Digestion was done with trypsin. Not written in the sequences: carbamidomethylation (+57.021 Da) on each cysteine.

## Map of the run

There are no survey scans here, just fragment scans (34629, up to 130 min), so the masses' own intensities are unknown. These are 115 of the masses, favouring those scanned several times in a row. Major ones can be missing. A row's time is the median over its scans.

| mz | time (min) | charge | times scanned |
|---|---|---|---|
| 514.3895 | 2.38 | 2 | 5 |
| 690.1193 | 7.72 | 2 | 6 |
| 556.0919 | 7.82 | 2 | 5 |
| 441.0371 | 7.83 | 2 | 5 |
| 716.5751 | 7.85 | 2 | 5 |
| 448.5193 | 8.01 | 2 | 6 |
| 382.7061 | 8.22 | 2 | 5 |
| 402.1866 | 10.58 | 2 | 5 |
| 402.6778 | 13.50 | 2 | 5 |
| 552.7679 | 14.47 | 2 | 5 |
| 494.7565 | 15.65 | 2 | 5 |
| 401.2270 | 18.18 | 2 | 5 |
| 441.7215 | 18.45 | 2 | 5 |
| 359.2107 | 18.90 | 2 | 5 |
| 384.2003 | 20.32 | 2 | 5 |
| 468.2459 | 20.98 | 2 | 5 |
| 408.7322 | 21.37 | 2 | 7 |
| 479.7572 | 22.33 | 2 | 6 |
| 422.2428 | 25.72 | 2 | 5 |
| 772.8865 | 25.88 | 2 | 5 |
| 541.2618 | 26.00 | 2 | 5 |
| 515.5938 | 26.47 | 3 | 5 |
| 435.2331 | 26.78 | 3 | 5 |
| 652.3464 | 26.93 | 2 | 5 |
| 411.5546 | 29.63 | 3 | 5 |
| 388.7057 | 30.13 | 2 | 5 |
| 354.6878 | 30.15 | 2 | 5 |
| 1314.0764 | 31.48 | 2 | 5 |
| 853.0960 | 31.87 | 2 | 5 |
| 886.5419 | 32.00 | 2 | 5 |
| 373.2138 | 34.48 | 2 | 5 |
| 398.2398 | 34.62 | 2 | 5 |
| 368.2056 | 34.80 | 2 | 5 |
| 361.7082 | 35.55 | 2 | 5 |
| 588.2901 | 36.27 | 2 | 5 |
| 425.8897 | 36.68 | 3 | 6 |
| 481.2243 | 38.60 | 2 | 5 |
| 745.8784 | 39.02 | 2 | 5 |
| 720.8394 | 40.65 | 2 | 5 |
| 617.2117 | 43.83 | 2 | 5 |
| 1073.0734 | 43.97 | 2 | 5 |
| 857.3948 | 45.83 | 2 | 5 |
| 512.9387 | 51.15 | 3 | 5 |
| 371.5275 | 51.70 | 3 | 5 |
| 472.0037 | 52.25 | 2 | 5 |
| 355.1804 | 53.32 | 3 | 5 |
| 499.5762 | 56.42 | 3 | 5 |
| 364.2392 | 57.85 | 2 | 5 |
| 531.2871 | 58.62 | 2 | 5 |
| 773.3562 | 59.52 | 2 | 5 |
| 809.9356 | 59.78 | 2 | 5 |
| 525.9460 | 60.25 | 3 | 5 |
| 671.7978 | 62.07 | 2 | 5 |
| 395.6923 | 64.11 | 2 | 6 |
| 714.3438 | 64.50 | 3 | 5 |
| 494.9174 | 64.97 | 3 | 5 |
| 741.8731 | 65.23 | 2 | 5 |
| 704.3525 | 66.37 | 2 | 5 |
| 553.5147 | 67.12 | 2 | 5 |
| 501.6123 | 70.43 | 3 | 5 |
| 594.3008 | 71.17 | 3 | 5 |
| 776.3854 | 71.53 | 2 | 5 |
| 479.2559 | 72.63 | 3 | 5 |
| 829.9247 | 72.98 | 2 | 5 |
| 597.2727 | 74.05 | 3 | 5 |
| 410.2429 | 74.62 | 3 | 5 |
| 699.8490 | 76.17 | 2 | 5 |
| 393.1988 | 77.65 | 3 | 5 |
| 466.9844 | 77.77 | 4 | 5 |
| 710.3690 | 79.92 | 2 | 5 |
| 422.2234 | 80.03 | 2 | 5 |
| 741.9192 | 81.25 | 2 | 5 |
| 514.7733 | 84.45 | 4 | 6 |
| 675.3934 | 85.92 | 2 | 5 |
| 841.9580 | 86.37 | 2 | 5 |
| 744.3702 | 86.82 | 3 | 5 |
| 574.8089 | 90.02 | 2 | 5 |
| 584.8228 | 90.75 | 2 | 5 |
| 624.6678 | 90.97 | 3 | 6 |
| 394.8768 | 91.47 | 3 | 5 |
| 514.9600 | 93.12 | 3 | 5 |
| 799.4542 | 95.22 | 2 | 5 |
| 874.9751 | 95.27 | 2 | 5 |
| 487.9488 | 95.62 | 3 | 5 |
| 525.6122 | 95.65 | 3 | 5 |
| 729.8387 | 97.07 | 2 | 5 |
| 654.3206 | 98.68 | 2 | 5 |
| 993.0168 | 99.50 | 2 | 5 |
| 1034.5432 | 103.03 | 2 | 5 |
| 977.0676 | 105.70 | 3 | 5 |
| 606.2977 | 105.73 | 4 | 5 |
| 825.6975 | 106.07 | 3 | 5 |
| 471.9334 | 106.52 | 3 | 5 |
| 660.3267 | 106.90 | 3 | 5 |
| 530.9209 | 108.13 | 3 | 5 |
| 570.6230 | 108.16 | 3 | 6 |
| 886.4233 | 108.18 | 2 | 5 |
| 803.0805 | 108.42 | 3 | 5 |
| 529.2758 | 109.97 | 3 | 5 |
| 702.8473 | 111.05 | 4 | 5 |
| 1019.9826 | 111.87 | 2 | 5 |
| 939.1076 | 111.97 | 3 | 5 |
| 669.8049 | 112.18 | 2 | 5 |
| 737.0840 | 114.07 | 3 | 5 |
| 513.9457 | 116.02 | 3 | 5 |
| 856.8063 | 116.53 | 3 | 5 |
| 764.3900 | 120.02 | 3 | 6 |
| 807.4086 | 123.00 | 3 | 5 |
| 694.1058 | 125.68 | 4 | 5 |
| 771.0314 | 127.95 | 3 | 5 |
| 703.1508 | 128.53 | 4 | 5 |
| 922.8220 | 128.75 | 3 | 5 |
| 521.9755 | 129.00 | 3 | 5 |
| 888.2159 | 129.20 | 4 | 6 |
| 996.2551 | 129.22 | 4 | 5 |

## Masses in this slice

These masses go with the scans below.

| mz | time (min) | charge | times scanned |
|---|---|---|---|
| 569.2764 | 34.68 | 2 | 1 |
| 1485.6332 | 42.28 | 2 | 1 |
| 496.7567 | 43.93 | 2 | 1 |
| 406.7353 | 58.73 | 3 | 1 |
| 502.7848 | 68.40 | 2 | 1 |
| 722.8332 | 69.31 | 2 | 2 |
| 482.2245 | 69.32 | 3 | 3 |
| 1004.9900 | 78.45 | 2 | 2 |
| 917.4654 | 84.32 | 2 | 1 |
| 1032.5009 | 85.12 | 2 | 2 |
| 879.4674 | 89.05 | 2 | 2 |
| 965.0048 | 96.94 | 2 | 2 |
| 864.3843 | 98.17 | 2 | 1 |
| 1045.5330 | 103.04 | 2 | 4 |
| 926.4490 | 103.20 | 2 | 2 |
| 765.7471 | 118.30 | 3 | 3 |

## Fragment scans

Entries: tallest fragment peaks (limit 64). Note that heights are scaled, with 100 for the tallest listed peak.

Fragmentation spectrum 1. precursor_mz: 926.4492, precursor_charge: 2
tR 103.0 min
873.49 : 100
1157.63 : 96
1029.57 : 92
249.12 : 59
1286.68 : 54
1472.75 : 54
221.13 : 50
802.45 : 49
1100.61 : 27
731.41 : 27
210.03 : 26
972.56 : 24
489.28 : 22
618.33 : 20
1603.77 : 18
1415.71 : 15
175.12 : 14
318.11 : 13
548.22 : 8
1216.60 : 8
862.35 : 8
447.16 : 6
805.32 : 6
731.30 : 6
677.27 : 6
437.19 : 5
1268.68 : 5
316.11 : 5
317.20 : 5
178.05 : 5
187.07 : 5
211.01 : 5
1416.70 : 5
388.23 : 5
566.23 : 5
Fragment ions: [(175.12, "y1"), (187.07, "GE internal"), (221.13, "a2"), (249.12, "b2"), (316.11, "GEE internal"), (317.20, "y3"), (318.11, "MGE internal"), (388.23, "y4"), (437.19, "b4"), (447.16, "MGEE internal"), (489.28, "y5"), (548.22, "b5-H2O"), (566.23, "b5"), (618.33, "y6"), (677.27, "b6-H2O"), (731.41, "y7"), (802.45, "y8"), (805.32, "b8-H2O"), (862.35, "b9-H2O"), (873.49, "y9"), (972.56, "y10"), (1029.57, "y11"), (1100.61, "y12"), (1157.63, "y13"), (1268.68, "y14-H2O"), (1286.68, "y14"), (1415.71, "y15"), (1472.75, "y16"), (1603.77, "y17")]
Candidates, best first: {"TFMGEEGAGVAAIETAAAR": "99%"}

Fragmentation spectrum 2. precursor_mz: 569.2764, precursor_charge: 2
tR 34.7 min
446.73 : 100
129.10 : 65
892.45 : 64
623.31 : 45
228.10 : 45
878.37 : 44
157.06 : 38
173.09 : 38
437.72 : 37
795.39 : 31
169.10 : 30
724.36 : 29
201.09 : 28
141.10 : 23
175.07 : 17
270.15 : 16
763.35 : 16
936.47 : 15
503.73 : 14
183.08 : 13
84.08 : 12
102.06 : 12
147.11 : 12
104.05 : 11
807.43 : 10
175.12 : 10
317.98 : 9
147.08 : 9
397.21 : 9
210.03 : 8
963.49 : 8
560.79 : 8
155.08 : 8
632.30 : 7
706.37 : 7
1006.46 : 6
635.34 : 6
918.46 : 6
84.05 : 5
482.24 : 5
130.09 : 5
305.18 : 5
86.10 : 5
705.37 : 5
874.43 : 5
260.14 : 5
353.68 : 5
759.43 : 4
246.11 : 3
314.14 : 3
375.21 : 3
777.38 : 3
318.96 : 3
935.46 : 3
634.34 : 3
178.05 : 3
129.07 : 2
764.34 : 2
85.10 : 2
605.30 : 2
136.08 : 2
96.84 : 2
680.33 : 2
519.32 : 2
Fragment ions: [(84.05, "imm E-H2O"), (84.08, "imm K-NH3"), (102.06, "imm E"), (129.10, "y1-H2O"), (130.09, "y1-NH3"), (136.08, "imm Y"), (141.10, "AP-CO internal"), (147.08, "a2"), (147.11, "y1"), (155.08, "AT-H2O internal"), (157.06, "b2-H2O"), (169.10, "AP internal"), (173.09, "AT internal"), (175.07, "b2"), (228.10, "b3-H2O"), (246.11, "b3"), (270.15, "PAT internal"), (314.14, "PES internal"), (353.68, "y6-H2O++"), (397.21, "y3"), (437.72, "y8-H2O++"), (446.73, "y8++"), (482.24, "y9++"), (605.30, "y5-H2O"), (623.31, "y5"), (724.36, "y6"), (777.38, "y7-H2O"), (795.39, "y7"), (874.43, "y8-H2O"), (892.45, "y8"), (963.49, "y9")]
Candidates, best first: {"SSAPATPESYK": "99%"}
Probably mixed in: MKDMQEAER (2+), giving y1 175.12, b2 260.14, y5 632.30, y6 763.35, y7 878.37, y8 1006.46

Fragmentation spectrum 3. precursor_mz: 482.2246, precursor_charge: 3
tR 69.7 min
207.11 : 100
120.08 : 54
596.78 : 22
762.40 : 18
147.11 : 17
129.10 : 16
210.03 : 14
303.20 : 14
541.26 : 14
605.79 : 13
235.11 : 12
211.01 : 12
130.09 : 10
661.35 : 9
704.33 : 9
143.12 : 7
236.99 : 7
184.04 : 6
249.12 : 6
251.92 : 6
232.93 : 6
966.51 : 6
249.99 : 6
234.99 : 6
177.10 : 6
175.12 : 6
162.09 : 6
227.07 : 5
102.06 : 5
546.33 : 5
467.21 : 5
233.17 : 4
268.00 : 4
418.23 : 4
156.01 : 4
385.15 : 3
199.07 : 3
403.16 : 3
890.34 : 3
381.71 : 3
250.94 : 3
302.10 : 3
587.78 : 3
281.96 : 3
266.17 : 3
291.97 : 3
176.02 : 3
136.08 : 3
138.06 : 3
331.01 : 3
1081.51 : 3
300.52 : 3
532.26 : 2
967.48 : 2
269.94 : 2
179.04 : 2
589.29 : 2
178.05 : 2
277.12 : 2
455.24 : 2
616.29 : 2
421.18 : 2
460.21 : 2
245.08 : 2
Fragment ions: [(102.06, "imm E"), (120.08, "imm F"), (129.10, "y1-H2O"), (130.09, "y1-NH3"), (147.11, "y1"), (207.11, "a2"), (227.07, "ED-H2O internal"), (235.11, "b2"), (245.08, "ED internal"), (249.12, "FT internal"), (277.12, "FE internal"), (302.10, "EDG internal"), (303.20, "y3"), (381.71, "y7++"), (418.23, "y4"), (421.18, "DGFT internal"), (455.24, "y8++"), (460.21, "TDKD internal"), (532.26, "y10-H2O++"), (541.26, "y10++"), (546.33, "y5"), (596.78, "y11-H2O++"), (605.79, "y11++"), (661.35, "y6"), (762.40, "y7"), (1081.51, "y10")]
Candidates, best first: {"SFEDGFTDKDGVK": "99%"}

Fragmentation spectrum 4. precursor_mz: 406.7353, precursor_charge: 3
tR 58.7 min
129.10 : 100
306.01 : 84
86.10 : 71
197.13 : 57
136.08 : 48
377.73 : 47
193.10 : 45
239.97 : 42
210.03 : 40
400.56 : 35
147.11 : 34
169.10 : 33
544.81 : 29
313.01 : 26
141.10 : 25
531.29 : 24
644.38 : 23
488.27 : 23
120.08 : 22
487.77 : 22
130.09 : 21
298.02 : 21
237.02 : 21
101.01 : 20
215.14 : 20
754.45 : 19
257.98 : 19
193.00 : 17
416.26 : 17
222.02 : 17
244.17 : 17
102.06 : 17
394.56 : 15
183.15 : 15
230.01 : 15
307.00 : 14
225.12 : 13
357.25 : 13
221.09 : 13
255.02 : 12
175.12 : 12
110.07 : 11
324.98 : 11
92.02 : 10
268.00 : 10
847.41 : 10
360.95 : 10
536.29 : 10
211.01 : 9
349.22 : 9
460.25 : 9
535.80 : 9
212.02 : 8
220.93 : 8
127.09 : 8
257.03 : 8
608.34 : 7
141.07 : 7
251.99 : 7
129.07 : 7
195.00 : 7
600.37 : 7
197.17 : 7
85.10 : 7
Fragment ions: nothing assigned
Candidates, best first: no peptide assigned

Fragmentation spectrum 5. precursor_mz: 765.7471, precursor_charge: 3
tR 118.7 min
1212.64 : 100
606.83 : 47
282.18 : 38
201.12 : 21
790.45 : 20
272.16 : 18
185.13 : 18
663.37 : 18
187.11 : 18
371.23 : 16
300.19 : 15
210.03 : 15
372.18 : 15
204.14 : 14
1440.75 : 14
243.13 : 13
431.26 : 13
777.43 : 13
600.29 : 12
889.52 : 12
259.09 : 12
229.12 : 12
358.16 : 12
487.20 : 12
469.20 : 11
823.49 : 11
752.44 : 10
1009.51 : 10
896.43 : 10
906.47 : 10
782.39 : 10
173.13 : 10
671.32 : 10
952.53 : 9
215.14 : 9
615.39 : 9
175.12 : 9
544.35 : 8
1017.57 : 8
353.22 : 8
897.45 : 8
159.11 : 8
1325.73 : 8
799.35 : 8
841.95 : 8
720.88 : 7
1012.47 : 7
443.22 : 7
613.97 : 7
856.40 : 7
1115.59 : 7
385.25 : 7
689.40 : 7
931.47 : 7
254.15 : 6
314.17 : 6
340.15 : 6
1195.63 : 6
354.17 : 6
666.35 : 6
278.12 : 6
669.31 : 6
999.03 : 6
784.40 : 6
Fragment ions: [(159.11, "y3++"), (173.13, "SI-CO internal"), (185.13, "IA internal"), (187.11, "b2"), (201.12, "SI internal"), (204.14, "y2"), (215.14, "LE-CO internal"), (229.12, "LD internal"), (243.13, "LE internal"), (254.15, "SIA-H2O internal"), (259.09, "EE internal"), (272.16, "SIA internal"), (282.18, "b3-H2O"), (300.19, "b3"), (314.17, "ALE internal"), (340.15, "ELD-H2O internal"), (353.22, "b4-H2O"), (354.17, "LEE-H2O internal"), (358.16, "ELD internal"), (371.23, "b4"), (372.18, "LEE internal"), (385.25, "SIAL internal"), (431.26, "y4"), (443.22, "ALEE internal"), (487.20, "EELD internal"), (544.35, "y5"), (606.83, "y11++"), (615.39, "y6"), (663.37, "y12++"), (720.88, "y13++"), (752.44, "y7"), (777.43, "y14++"), (823.49, "y8"), (841.95, "y15++"), (906.47, "y16++"), (952.53, "y9"), (1115.59, "y10"), (1195.63, "y11-NH3"), (1212.64, "y11"), (1325.73, "y12"), (1440.75, "y13")]
Candidates, best first: {"VSIALEELDLPYEAHAINIGK": "99%"}

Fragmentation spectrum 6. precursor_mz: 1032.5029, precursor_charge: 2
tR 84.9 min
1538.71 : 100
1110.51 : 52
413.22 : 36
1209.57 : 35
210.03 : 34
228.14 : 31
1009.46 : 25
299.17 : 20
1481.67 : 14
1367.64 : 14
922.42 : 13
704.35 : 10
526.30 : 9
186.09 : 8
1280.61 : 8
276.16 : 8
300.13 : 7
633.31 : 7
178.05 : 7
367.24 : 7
Fragment ions: [(186.09, "NA internal"), (228.14, "b2"), (276.16, "y2"), (299.17, "b3"), (300.13, "NAN internal"), (413.22, "b4"), (526.30, "b5"), (633.31, "y5"), (704.35, "y6"), (922.42, "y8"), (1009.46, "y9"), (1110.51, "y10"), (1209.57, "y11"), (1280.61, "y12"), (1367.64, "y13"), (1481.67, "y14"), (1538.71, "y15")]
Candidates, best first: {"INANIGNSAVTSSMAEEVEK": "99%"}

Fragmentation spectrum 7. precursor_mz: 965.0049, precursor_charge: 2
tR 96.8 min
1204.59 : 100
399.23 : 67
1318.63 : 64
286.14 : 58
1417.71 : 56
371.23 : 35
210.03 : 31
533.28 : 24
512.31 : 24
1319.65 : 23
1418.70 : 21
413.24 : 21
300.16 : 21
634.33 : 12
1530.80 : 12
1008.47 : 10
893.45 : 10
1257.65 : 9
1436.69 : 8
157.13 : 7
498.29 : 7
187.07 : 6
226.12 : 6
Fragment ions: [(187.07, "DA internal"), (286.14, "b3"), (300.16, "DAI internal"), (371.23, "a4"), (399.23, "b4"), (413.24, "DAII internal"), (512.31, "b5"), (533.28, "y5"), (634.33, "y6"), (893.45, "y9"), (1008.47, "y10"), (1204.59, "y12"), (1318.63, "y13"), (1417.71, "y14"), (1530.80, "y15")]
Candidates, best first: {"VDAIIVNPVDTSATGPMTK": "99%"}

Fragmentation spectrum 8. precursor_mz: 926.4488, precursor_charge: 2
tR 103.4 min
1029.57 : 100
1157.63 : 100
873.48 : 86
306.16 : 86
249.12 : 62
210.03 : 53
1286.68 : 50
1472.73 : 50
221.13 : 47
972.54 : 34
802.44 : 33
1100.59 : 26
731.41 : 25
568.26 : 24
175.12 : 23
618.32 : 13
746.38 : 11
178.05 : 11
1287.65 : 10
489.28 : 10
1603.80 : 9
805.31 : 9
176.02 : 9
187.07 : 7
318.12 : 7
Same precursor as scan 1 and at about the same time. Recurring here: scan 1's y9, y10, y11, y12, y13, y14, y16 and y17.
Fragment ions: [(175.12, "y1"), (187.07, "GE internal"), (221.13, "a2"), (249.12, "b2"), (489.28, "y5"), (618.32, "y6"), (731.41, "y7"), (802.44, "y8"), (805.31, "b8-H2O"), (873.48, "y9"), (972.54, "y10"), (1029.57, "y11"), (1100.59, "y12"), (1157.63, "y13"), (1286.68, "y14"), (1472.73, "y16"), (1603.80, "y17")]
Candidates, best first: {"TFMGEEGAGVAAIETAAAR": "99%"}

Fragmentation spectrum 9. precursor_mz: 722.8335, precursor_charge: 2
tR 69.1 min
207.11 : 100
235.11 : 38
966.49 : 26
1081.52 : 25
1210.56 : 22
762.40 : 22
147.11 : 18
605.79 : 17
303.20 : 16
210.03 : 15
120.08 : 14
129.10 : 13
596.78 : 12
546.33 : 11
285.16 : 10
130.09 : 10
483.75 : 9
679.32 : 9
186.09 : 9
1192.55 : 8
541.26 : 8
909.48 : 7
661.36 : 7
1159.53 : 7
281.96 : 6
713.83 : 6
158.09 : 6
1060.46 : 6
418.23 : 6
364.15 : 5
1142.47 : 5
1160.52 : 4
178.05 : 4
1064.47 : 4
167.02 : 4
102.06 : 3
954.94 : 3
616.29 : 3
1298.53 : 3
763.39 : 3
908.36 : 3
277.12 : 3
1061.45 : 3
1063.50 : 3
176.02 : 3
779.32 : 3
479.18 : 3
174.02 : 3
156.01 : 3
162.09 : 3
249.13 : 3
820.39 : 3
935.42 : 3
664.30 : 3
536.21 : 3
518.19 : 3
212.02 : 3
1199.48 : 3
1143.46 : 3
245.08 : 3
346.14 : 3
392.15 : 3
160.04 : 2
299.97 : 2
Same neutral mass as scan 3, at another charge. Shared peaks include that scan's y3, y4, y5, y6, y7, y10, y10++ and y11++.
Fragment ions: [(102.06, "imm E"), (120.08, "imm F"), (129.10, "y1-H2O"), (130.09, "y1-NH3"), (147.11, "y1"), (207.11, "a2"), (235.11, "b2"), (245.08, "ED internal"), (249.13, "FT internal"), (277.12, "FE internal"), (303.20, "y3"), (346.14, "b3-H2O"), (364.15, "b3"), (392.15, "FED internal"), (418.23, "y4"), (479.18, "b4"), (483.75, "y9++"), (518.19, "b5-H2O"), (541.26, "y10++"), (546.33, "y5"), (596.78, "y11-H2O++"), (605.79, "y11++"), (661.36, "y6"), (679.32, "y12++"), (713.83, "p-H2O++"), (762.40, "y7"), (966.49, "y9"), (1081.52, "y10"), (1142.47, "b10"), (1192.55, "y11-H2O"), (1210.56, "y11")]
Candidates, best first: {"SFEDGFTDKDGVK": "99%"}

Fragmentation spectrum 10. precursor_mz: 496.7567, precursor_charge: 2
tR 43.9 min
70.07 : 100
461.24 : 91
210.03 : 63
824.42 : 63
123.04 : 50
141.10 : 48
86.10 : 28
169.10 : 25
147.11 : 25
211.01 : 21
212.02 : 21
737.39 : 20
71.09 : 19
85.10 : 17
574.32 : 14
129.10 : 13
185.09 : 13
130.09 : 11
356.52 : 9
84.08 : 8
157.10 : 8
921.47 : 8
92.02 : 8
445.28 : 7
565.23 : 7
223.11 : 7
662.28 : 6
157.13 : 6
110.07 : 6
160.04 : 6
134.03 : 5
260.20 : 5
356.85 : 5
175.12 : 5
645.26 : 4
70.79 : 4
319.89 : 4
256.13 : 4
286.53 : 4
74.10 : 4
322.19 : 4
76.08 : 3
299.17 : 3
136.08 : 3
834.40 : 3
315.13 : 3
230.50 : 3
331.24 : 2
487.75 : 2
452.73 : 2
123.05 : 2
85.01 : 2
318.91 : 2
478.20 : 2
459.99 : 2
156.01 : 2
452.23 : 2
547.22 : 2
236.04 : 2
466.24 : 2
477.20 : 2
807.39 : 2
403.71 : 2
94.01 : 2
Fragment ions: [(70.07, "imm P"), (84.08, "imm K-NH3"), (86.10, "imm L/I"), (129.10, "y1-H2O"), (130.09, "y1-NH3"), (136.08, "imm Y"), (141.10, "a2"), (147.11, "y1"), (157.10, "PS-CO internal"), (169.10, "b2"), (185.09, "PS internal"), (256.13, "b3"), (260.20, "y2"), (299.17, "NAI internal"), (315.13, "ENA internal"), (331.24, "y3"), (403.71, "y7-H2O++"), (445.28, "y4"), (452.23, "y8-H2O++"), (452.73, "y8-NH3++"), (461.24, "y8++"), (477.20, "PSYE internal"), (478.20, "YENA internal"), (487.75, "p-H2O++"), (574.32, "y5"), (645.26, "b6-NH3"), (662.28, "b6"), (737.39, "y6"), (807.39, "y7-NH3"), (824.42, "y7"), (921.47, "y8")]
Candidates, best first: {"APSYENAIK": "99%"}

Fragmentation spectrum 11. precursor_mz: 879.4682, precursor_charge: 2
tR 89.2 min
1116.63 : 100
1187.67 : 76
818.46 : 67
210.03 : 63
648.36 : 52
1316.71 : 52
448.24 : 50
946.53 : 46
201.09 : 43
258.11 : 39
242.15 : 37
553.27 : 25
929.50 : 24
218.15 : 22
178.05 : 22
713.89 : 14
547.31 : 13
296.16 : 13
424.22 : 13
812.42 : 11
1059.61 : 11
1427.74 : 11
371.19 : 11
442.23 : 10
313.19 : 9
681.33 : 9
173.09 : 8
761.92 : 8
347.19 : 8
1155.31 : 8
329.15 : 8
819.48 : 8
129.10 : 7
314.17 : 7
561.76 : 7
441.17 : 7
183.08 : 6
Fragment ions: [(129.10, "y1-H2O"), (173.09, "a2"), (183.08, "b2-H2O"), (201.09, "b2"), (218.15, "y2"), (242.15, "LQ internal"), (258.11, "QE internal"), (296.16, "b3-H2O"), (313.19, "ALQ internal"), (314.17, "b3"), (329.15, "QEA internal"), (347.19, "y3"), (371.19, "LQE internal"), (424.22, "b4-H2O"), (442.23, "b4"), (448.24, "y4"), (547.31, "y5"), (553.27, "b5-H2O"), (648.36, "y6"), (713.89, "y14-H2O++"), (812.42, "b8"), (818.46, "y8"), (929.50, "y9-NH3"), (946.53, "y9"), (1059.61, "y10"), (1116.63, "y11"), (1187.67, "y12"), (1316.71, "y13"), (1427.74, "y14-NH3")]
Candidates, best first: {"EALQEAGLQGITVTEAK": "99%"}

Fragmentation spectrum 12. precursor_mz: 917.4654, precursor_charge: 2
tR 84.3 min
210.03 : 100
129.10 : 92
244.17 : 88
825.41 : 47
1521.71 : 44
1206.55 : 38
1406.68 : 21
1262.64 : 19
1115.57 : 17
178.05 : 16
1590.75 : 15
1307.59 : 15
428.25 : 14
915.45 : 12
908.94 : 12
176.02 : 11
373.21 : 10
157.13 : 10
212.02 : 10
Fragment ions: [(129.10, "y1-H2O"), (157.13, "a2"), (244.17, "y2"), (373.21, "y3"), (428.25, "b4"), (825.41, "y15++"), (908.94, "p-NH3++"), (915.45, "y8"), (1115.57, "y10"), (1262.64, "y11"), (1406.68, "y13"), (1521.71, "y14"), (1590.75, "b15")]
Candidates, best first: {"AIKDGSFTVEINDAEPK": "99%"}

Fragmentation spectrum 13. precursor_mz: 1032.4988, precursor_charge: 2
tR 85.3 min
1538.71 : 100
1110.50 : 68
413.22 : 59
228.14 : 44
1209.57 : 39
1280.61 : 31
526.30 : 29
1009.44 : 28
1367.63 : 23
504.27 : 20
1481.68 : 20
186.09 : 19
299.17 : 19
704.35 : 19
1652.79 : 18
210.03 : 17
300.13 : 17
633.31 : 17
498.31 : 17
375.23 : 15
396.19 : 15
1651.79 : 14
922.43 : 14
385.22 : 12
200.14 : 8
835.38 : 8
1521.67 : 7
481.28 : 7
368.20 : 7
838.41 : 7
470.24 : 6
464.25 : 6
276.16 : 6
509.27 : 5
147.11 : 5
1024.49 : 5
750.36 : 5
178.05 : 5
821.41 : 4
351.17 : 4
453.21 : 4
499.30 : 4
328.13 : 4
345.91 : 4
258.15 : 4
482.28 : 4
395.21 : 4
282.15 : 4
Same precursor as scan 6 and at about the same time. Recurring here: scan 6's y8, y9, y10, y11, y12, y13, y14 and y15.
Fragment ions: [(147.11, "y1"), (186.09, "NA internal"), (200.14, "a2"), (228.14, "b2"), (258.15, "y2-H2O"), (276.16, "y2"), (282.15, "b3-NH3"), (299.17, "b3"), (300.13, "NAN internal"), (375.23, "y3"), (385.22, "a4"), (395.21, "b4-H2O"), (396.19, "b4-NH3"), (413.22, "b4"), (498.31, "a5"), (504.27, "y4"), (509.27, "b5-NH3"), (526.30, "b5"), (633.31, "y5"), (704.35, "y6"), (835.38, "y7"), (838.41, "b9-NH3"), (922.43, "y8"), (1009.44, "y9"), (1110.50, "y10"), (1209.57, "y11"), (1280.61, "y12"), (1367.63, "y13"), (1481.68, "y14"), (1521.67, "y15-NH3"), (1538.71, "y15"), (1651.79, "y16"), (1652.79, "y16 M+1")]
Candidates, best first: {"INANIGNSAVTSSMAEEVEK": "99%"}

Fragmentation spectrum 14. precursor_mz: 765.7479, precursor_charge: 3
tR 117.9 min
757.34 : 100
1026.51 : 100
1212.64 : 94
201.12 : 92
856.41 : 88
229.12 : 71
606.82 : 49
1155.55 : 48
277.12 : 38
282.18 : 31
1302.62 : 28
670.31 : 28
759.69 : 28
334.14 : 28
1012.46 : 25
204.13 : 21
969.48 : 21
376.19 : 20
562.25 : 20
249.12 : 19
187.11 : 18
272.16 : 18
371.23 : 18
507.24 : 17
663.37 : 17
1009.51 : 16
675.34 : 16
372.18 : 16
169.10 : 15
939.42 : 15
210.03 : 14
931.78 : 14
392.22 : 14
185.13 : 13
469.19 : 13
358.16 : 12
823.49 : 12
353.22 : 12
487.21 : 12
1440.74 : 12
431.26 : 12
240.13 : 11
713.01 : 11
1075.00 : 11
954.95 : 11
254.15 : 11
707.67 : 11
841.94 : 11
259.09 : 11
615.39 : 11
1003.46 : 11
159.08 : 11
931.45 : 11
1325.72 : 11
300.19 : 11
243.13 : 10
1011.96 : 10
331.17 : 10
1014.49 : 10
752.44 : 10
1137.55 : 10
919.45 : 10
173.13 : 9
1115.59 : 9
Same precursor as scan 5. Shared peaks include that scan's y8, y10, y11, y11++, y12, y12++, y13 and y15++.
Fragment ions: [(169.10, "b2-H2O"), (187.11, "b2"), (204.13, "y2"), (254.15, "SIA-H2O internal"), (272.16, "SIA internal"), (282.18, "b3-H2O"), (300.19, "b3"), (353.22, "b4-H2O"), (358.16, "ELD internal"), (371.23, "b4"), (372.18, "LEE internal"), (431.26, "y4"), (487.21, "EELD internal"), (606.82, "y11++"), (615.39, "y6"), (663.37, "y12++"), (752.44, "y7"), (823.49, "y8"), (841.94, "y15++"), (1115.59, "y10"), (1212.64, "y11"), (1325.72, "y12"), (1440.74, "y13")]
Candidates, best first: {"VSIALEELDLPYEAHAINIGK": "99%"}
Probably mixed in: DIFEGLVSYDSTGK (2+), giving b2 229.12, b3 376.19, y4 392.22, y5 507.24, b5 562.25, y6 670.31, b6 675.34, y7 757.34, y8 856.41, y10 1026.51, y11 1155.55, y12 1302.62

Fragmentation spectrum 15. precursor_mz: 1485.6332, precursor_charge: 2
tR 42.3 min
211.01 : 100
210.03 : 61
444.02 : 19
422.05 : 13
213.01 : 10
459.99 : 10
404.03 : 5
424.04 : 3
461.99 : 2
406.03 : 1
Fragment ions: nothing assigned
Candidates, best first: unassigned

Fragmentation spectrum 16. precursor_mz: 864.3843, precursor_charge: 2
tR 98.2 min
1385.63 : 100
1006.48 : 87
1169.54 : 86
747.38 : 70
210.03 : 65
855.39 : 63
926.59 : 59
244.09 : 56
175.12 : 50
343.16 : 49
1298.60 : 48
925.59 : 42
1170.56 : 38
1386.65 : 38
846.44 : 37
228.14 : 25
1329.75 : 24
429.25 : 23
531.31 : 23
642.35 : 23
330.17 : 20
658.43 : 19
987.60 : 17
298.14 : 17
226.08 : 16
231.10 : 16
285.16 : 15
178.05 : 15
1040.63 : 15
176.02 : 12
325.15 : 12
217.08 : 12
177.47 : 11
Fragment ions: [(175.12, "y1"), (217.08, "SE internal"), (226.08, "b2-H2O"), (244.09, "b2"), (325.15, "b3-H2O"), (343.16, "b3"), (531.31, "y4"), (747.38, "y6"), (846.44, "y7"), (855.39, "p-H2O++"), (1006.48, "y8"), (1169.54, "y9"), (1298.60, "y10"), (1385.63, "y11")]
Candidates, best first: {"QDVSEYCVSEGWIR": "90%"}

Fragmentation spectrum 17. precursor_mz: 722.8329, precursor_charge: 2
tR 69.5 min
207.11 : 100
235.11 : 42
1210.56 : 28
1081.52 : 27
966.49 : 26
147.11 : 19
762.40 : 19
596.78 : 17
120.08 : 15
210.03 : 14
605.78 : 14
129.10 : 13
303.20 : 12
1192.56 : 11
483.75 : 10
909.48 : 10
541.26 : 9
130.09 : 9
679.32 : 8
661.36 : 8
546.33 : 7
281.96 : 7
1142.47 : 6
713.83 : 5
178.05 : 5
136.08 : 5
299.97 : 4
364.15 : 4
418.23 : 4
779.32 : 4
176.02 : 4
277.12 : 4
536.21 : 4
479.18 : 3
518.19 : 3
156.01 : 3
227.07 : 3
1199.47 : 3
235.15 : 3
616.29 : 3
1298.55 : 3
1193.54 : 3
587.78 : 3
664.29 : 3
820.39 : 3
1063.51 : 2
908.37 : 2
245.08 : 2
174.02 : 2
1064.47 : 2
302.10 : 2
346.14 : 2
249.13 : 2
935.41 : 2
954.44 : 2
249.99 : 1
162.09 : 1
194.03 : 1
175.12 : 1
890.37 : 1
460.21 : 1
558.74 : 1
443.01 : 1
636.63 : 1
Same neutral mass as scan 3, at another charge and at about the same time. Recurring here: that scan's y3, y4, y5, y6, y7, y10, y10++ and y11++.
Fragment ions: [(120.08, "imm F"), (129.10, "y1-H2O"), (130.09, "y1-NH3"), (147.11, "y1"), (207.11, "a2"), (227.07, "ED-H2O internal"), (235.11, "b2"), (245.08, "ED internal"), (249.13, "FT internal"), (277.12, "FE internal"), (302.10, "EDG internal"), (303.20, "y3"), (346.14, "b3-H2O"), (364.15, "b3"), (418.23, "y4"), (479.18, "b4"), (483.75, "y9++"), (518.19, "b5-H2O"), (536.21, "b5"), (541.26, "y10++"), (546.33, "y5"), (596.78, "y11-H2O++"), (605.78, "y11++"), (661.36, "y6"), (679.32, "y12++"), (713.83, "p-H2O++"), (762.40, "y7"), (909.48, "y8"), (966.49, "y9"), (1063.51, "y10-H2O"), (1081.52, "y10"), (1142.47, "b10"), (1192.56, "y11-H2O"), (1193.54, "y11-NH3"), (1210.56, "y11"), (1298.55, "b12")]
Candidates, best first: {"SFEDGFTDKDGVK": "99%"}

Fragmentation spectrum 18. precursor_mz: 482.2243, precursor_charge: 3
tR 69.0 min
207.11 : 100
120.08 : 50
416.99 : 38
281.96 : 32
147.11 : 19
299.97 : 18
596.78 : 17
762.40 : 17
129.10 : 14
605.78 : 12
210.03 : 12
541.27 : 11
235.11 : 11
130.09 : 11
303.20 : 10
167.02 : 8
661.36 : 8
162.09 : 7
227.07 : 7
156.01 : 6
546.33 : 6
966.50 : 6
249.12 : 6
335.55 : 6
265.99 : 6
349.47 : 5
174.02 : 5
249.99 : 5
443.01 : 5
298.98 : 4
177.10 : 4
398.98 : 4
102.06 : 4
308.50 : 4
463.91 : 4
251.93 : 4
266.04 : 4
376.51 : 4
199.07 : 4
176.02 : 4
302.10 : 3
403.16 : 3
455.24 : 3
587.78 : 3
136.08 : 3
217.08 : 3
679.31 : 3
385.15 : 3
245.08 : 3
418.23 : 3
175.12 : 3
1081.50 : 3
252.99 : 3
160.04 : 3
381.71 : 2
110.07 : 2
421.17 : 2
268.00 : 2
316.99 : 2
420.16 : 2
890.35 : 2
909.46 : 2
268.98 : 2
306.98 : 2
The same neutral mass as scan 17, at another charge. Recurring here: scan 17's y5, y6, y7, y8, y9, y10++, y11++ and y12++.
Fragment ions: [(102.06, "imm E"), (120.08, "imm F"), (129.10, "y1-H2O"), (130.09, "y1-NH3"), (147.11, "y1"), (199.07, "TD-H2O internal"), (207.11, "a2"), (217.08, "TD internal"), (227.07, "ED-H2O internal"), (235.11, "b2"), (245.08, "ED internal"), (249.12, "FT internal"), (302.10, "EDG internal"), (303.20, "y3"), (381.71, "y7++"), (418.23, "y4"), (421.17, "DGFT internal"), (455.24, "y8++"), (541.27, "y10++"), (546.33, "y5"), (596.78, "y11-H2O++"), (605.78, "y11++"), (661.36, "y6"), (679.31, "y12++"), (762.40, "y7"), (909.46, "y8"), (966.50, "y9")]
Candidates, best first: {"SFEDGFTDKDGVK": "99%"}

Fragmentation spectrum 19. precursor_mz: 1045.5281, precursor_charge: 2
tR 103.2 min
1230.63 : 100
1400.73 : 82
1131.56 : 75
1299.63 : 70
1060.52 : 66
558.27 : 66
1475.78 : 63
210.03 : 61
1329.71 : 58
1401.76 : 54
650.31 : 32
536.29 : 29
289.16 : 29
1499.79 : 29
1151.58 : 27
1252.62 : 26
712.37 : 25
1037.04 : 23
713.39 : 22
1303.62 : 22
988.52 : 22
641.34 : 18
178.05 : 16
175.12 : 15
Fragment ions: [(175.12, "y1"), (289.16, "y2"), (558.27, "y5"), (1060.52, "y10"), (1131.56, "y11"), (1230.63, "y12"), (1329.71, "y13"), (1400.73, "y14"), (1499.79, "y15")]
Candidates, best first: {"FQEGQVAVVAGFQGIGPDNR selected as M+1": "90%"}

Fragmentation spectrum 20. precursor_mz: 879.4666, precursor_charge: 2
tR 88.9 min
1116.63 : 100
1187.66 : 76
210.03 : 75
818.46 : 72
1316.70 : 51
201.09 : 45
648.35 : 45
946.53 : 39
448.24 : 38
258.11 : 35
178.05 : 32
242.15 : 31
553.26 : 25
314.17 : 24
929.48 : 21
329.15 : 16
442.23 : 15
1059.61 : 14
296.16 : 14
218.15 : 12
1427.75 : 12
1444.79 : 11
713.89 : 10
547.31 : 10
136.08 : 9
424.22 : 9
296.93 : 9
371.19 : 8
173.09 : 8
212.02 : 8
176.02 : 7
Same precursor as scan 11 and at about the same time. Shared peaks include that scan's y5, y6, y8, y9, y10, y11, y12 and y13.
Fragment ions: [(173.09, "a2"), (201.09, "b2"), (218.15, "y2"), (242.15, "LQ internal"), (258.11, "QE internal"), (296.16, "b3-H2O"), (314.17, "b3"), (329.15, "QEA internal"), (371.19, "LQE internal"), (424.22, "b4-H2O"), (442.23, "b4"), (448.24, "y4"), (547.31, "y5"), (553.26, "b5-H2O"), (648.35, "y6"), (713.89, "y14-H2O++"), (818.46, "y8"), (929.48, "y9-NH3"), (946.53, "y9"), (1059.61, "y10"), (1116.63, "y11"), (1187.66, "y12"), (1316.70, "y13"), (1427.75, "y14-NH3")]
Candidates, best first: {"EALQEAGLQGITVTEAK": "99%"}

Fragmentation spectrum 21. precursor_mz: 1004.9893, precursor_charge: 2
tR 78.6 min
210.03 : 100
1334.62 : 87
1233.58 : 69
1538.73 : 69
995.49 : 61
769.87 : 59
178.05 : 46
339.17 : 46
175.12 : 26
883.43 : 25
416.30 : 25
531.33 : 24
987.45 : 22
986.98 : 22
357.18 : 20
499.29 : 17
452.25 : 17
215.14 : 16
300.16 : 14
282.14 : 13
Fragment ions: nothing assigned
Candidates, best first: unassigned

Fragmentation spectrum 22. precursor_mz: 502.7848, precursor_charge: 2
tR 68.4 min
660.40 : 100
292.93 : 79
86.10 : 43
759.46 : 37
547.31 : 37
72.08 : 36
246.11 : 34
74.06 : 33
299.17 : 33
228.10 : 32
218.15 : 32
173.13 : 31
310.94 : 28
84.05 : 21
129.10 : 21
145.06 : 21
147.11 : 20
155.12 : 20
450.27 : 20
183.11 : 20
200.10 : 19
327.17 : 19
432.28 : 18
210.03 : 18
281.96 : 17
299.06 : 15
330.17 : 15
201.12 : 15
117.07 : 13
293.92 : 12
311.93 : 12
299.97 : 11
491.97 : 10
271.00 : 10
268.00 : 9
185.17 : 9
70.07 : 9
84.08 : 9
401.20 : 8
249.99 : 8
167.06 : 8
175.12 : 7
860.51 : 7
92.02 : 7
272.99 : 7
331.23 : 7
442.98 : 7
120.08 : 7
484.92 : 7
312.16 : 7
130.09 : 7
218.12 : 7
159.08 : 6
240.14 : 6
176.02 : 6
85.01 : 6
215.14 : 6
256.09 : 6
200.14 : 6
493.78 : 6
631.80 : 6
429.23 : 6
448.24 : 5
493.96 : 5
Fragment ions: [(72.08, "imm V"), (74.06, "imm T"), (84.08, "imm K-NH3"), (86.10, "imm L/I"), (117.07, "a2"), (129.10, "y1-H2O"), (130.09, "y1-NH3"), (145.06, "b2"), (147.11, "y1"), (159.08, "GT internal"), (200.14, "y2-H2O"), (201.12, "y2-NH3"), (215.14, "TI internal"), (218.12, "a3"), (218.15, "y2"), (228.10, "b3-H2O"), (246.11, "b3"), (312.16, "LDT-H2O internal"), (327.17, "b4-H2O"), (330.17, "LDT internal"), (331.23, "y3"), (401.20, "DTIA internal"), (429.23, "TVLD internal"), (432.28, "y4"), (450.27, "y9-H2O++"), (493.78, "p-H2O++"), (547.31, "y5"), (660.40, "y6"), (759.46, "y7"), (860.51, "y8")]
Candidates, best first: {"SGTVLDTIAK": "99%"}

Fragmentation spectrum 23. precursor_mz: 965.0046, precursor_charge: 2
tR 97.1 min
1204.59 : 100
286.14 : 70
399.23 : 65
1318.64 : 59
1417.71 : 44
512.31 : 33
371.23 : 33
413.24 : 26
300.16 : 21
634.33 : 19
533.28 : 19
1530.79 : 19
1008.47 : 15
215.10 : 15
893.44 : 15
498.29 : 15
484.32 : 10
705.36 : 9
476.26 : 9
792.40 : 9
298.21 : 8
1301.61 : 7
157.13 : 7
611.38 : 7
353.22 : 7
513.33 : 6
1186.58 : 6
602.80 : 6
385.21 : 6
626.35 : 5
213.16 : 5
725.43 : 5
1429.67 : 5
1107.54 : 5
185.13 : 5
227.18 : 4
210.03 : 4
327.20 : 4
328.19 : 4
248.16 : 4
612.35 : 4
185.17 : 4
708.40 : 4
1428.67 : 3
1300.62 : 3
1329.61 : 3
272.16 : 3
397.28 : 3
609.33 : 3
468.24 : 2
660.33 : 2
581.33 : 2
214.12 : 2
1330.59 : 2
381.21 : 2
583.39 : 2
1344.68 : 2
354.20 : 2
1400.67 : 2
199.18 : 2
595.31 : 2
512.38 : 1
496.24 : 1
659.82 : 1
The same precursor as scan 7 and at about the same time. Recurring here: that scan's y5, y6, y9, y10, y12, y13, y14 and y15.
Fragment ions: [(157.13, "AI-CO internal"), (185.13, "AI internal"), (185.17, "IV-CO internal"), (199.18, "II-CO internal"), (213.16, "IV internal"), (214.12, "VN internal"), (215.10, "b2"), (227.18, "II internal"), (248.16, "y2"), (286.14, "b3"), (298.21, "AII internal"), (300.16, "DAI internal"), (327.20, "IVN internal"), (371.23, "a4"), (381.21, "b4-H2O"), (397.28, "AIIV internal"), (399.23, "b4"), (413.24, "DAII internal"), (476.26, "y4"), (484.32, "a5"), (512.31, "b5"), (533.28, "y5"), (583.39, "a6"), (602.80, "y12++"), (611.38, "b6"), (634.33, "y6"), (659.82, "y13++"), (660.33, "y13++ M+1"), (705.36, "y7"), (708.40, "b7-NH3"), (725.43, "b7"), (792.40, "y8"), (893.44, "y9"), (1008.47, "y10"), (1107.54, "y11"), (1186.58, "y12-H2O"), (1204.59, "y12"), (1300.62, "y13-H2O"), (1301.61, "y13-NH3"), (1318.64, "y13"), (1400.67, "y14-NH3"), (1417.71, "y14"), (1530.79, "y15")]
Candidates, best first: {"VDAIIVNPVDTSATGPMTK": "99%"}

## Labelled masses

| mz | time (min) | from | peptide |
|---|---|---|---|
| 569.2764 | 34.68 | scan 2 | SSAPATPESYK |
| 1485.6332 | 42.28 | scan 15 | unknown |
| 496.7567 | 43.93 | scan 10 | APSYENAIK |
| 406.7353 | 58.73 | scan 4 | unknown |
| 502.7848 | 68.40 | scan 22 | SGTVLDTIAK |
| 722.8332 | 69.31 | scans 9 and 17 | SFEDGFTDKDGVK |
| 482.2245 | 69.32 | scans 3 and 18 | SFEDGFTDKDGVK |
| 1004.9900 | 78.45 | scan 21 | unknown |
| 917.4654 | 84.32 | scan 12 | AIKDGSFTVEINDAEPK |
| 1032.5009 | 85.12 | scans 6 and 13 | INANIGNSAVTSSMAEEVEK |
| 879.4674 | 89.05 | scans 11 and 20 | EALQEAGLQGITVTEAK |
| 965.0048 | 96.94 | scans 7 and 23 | VDAIIVNPVDTSATGPMTK |
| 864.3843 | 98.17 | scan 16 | QDVSEYCVSEGWIR |
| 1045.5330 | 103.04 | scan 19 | FQEGQVAVVAGFQGIGPDNR selected as M+1 |
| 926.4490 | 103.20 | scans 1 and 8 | TFMGEEGAGVAAIETAAAR |
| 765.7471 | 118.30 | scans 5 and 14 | VSIALEELDLPYEAHAINIGK |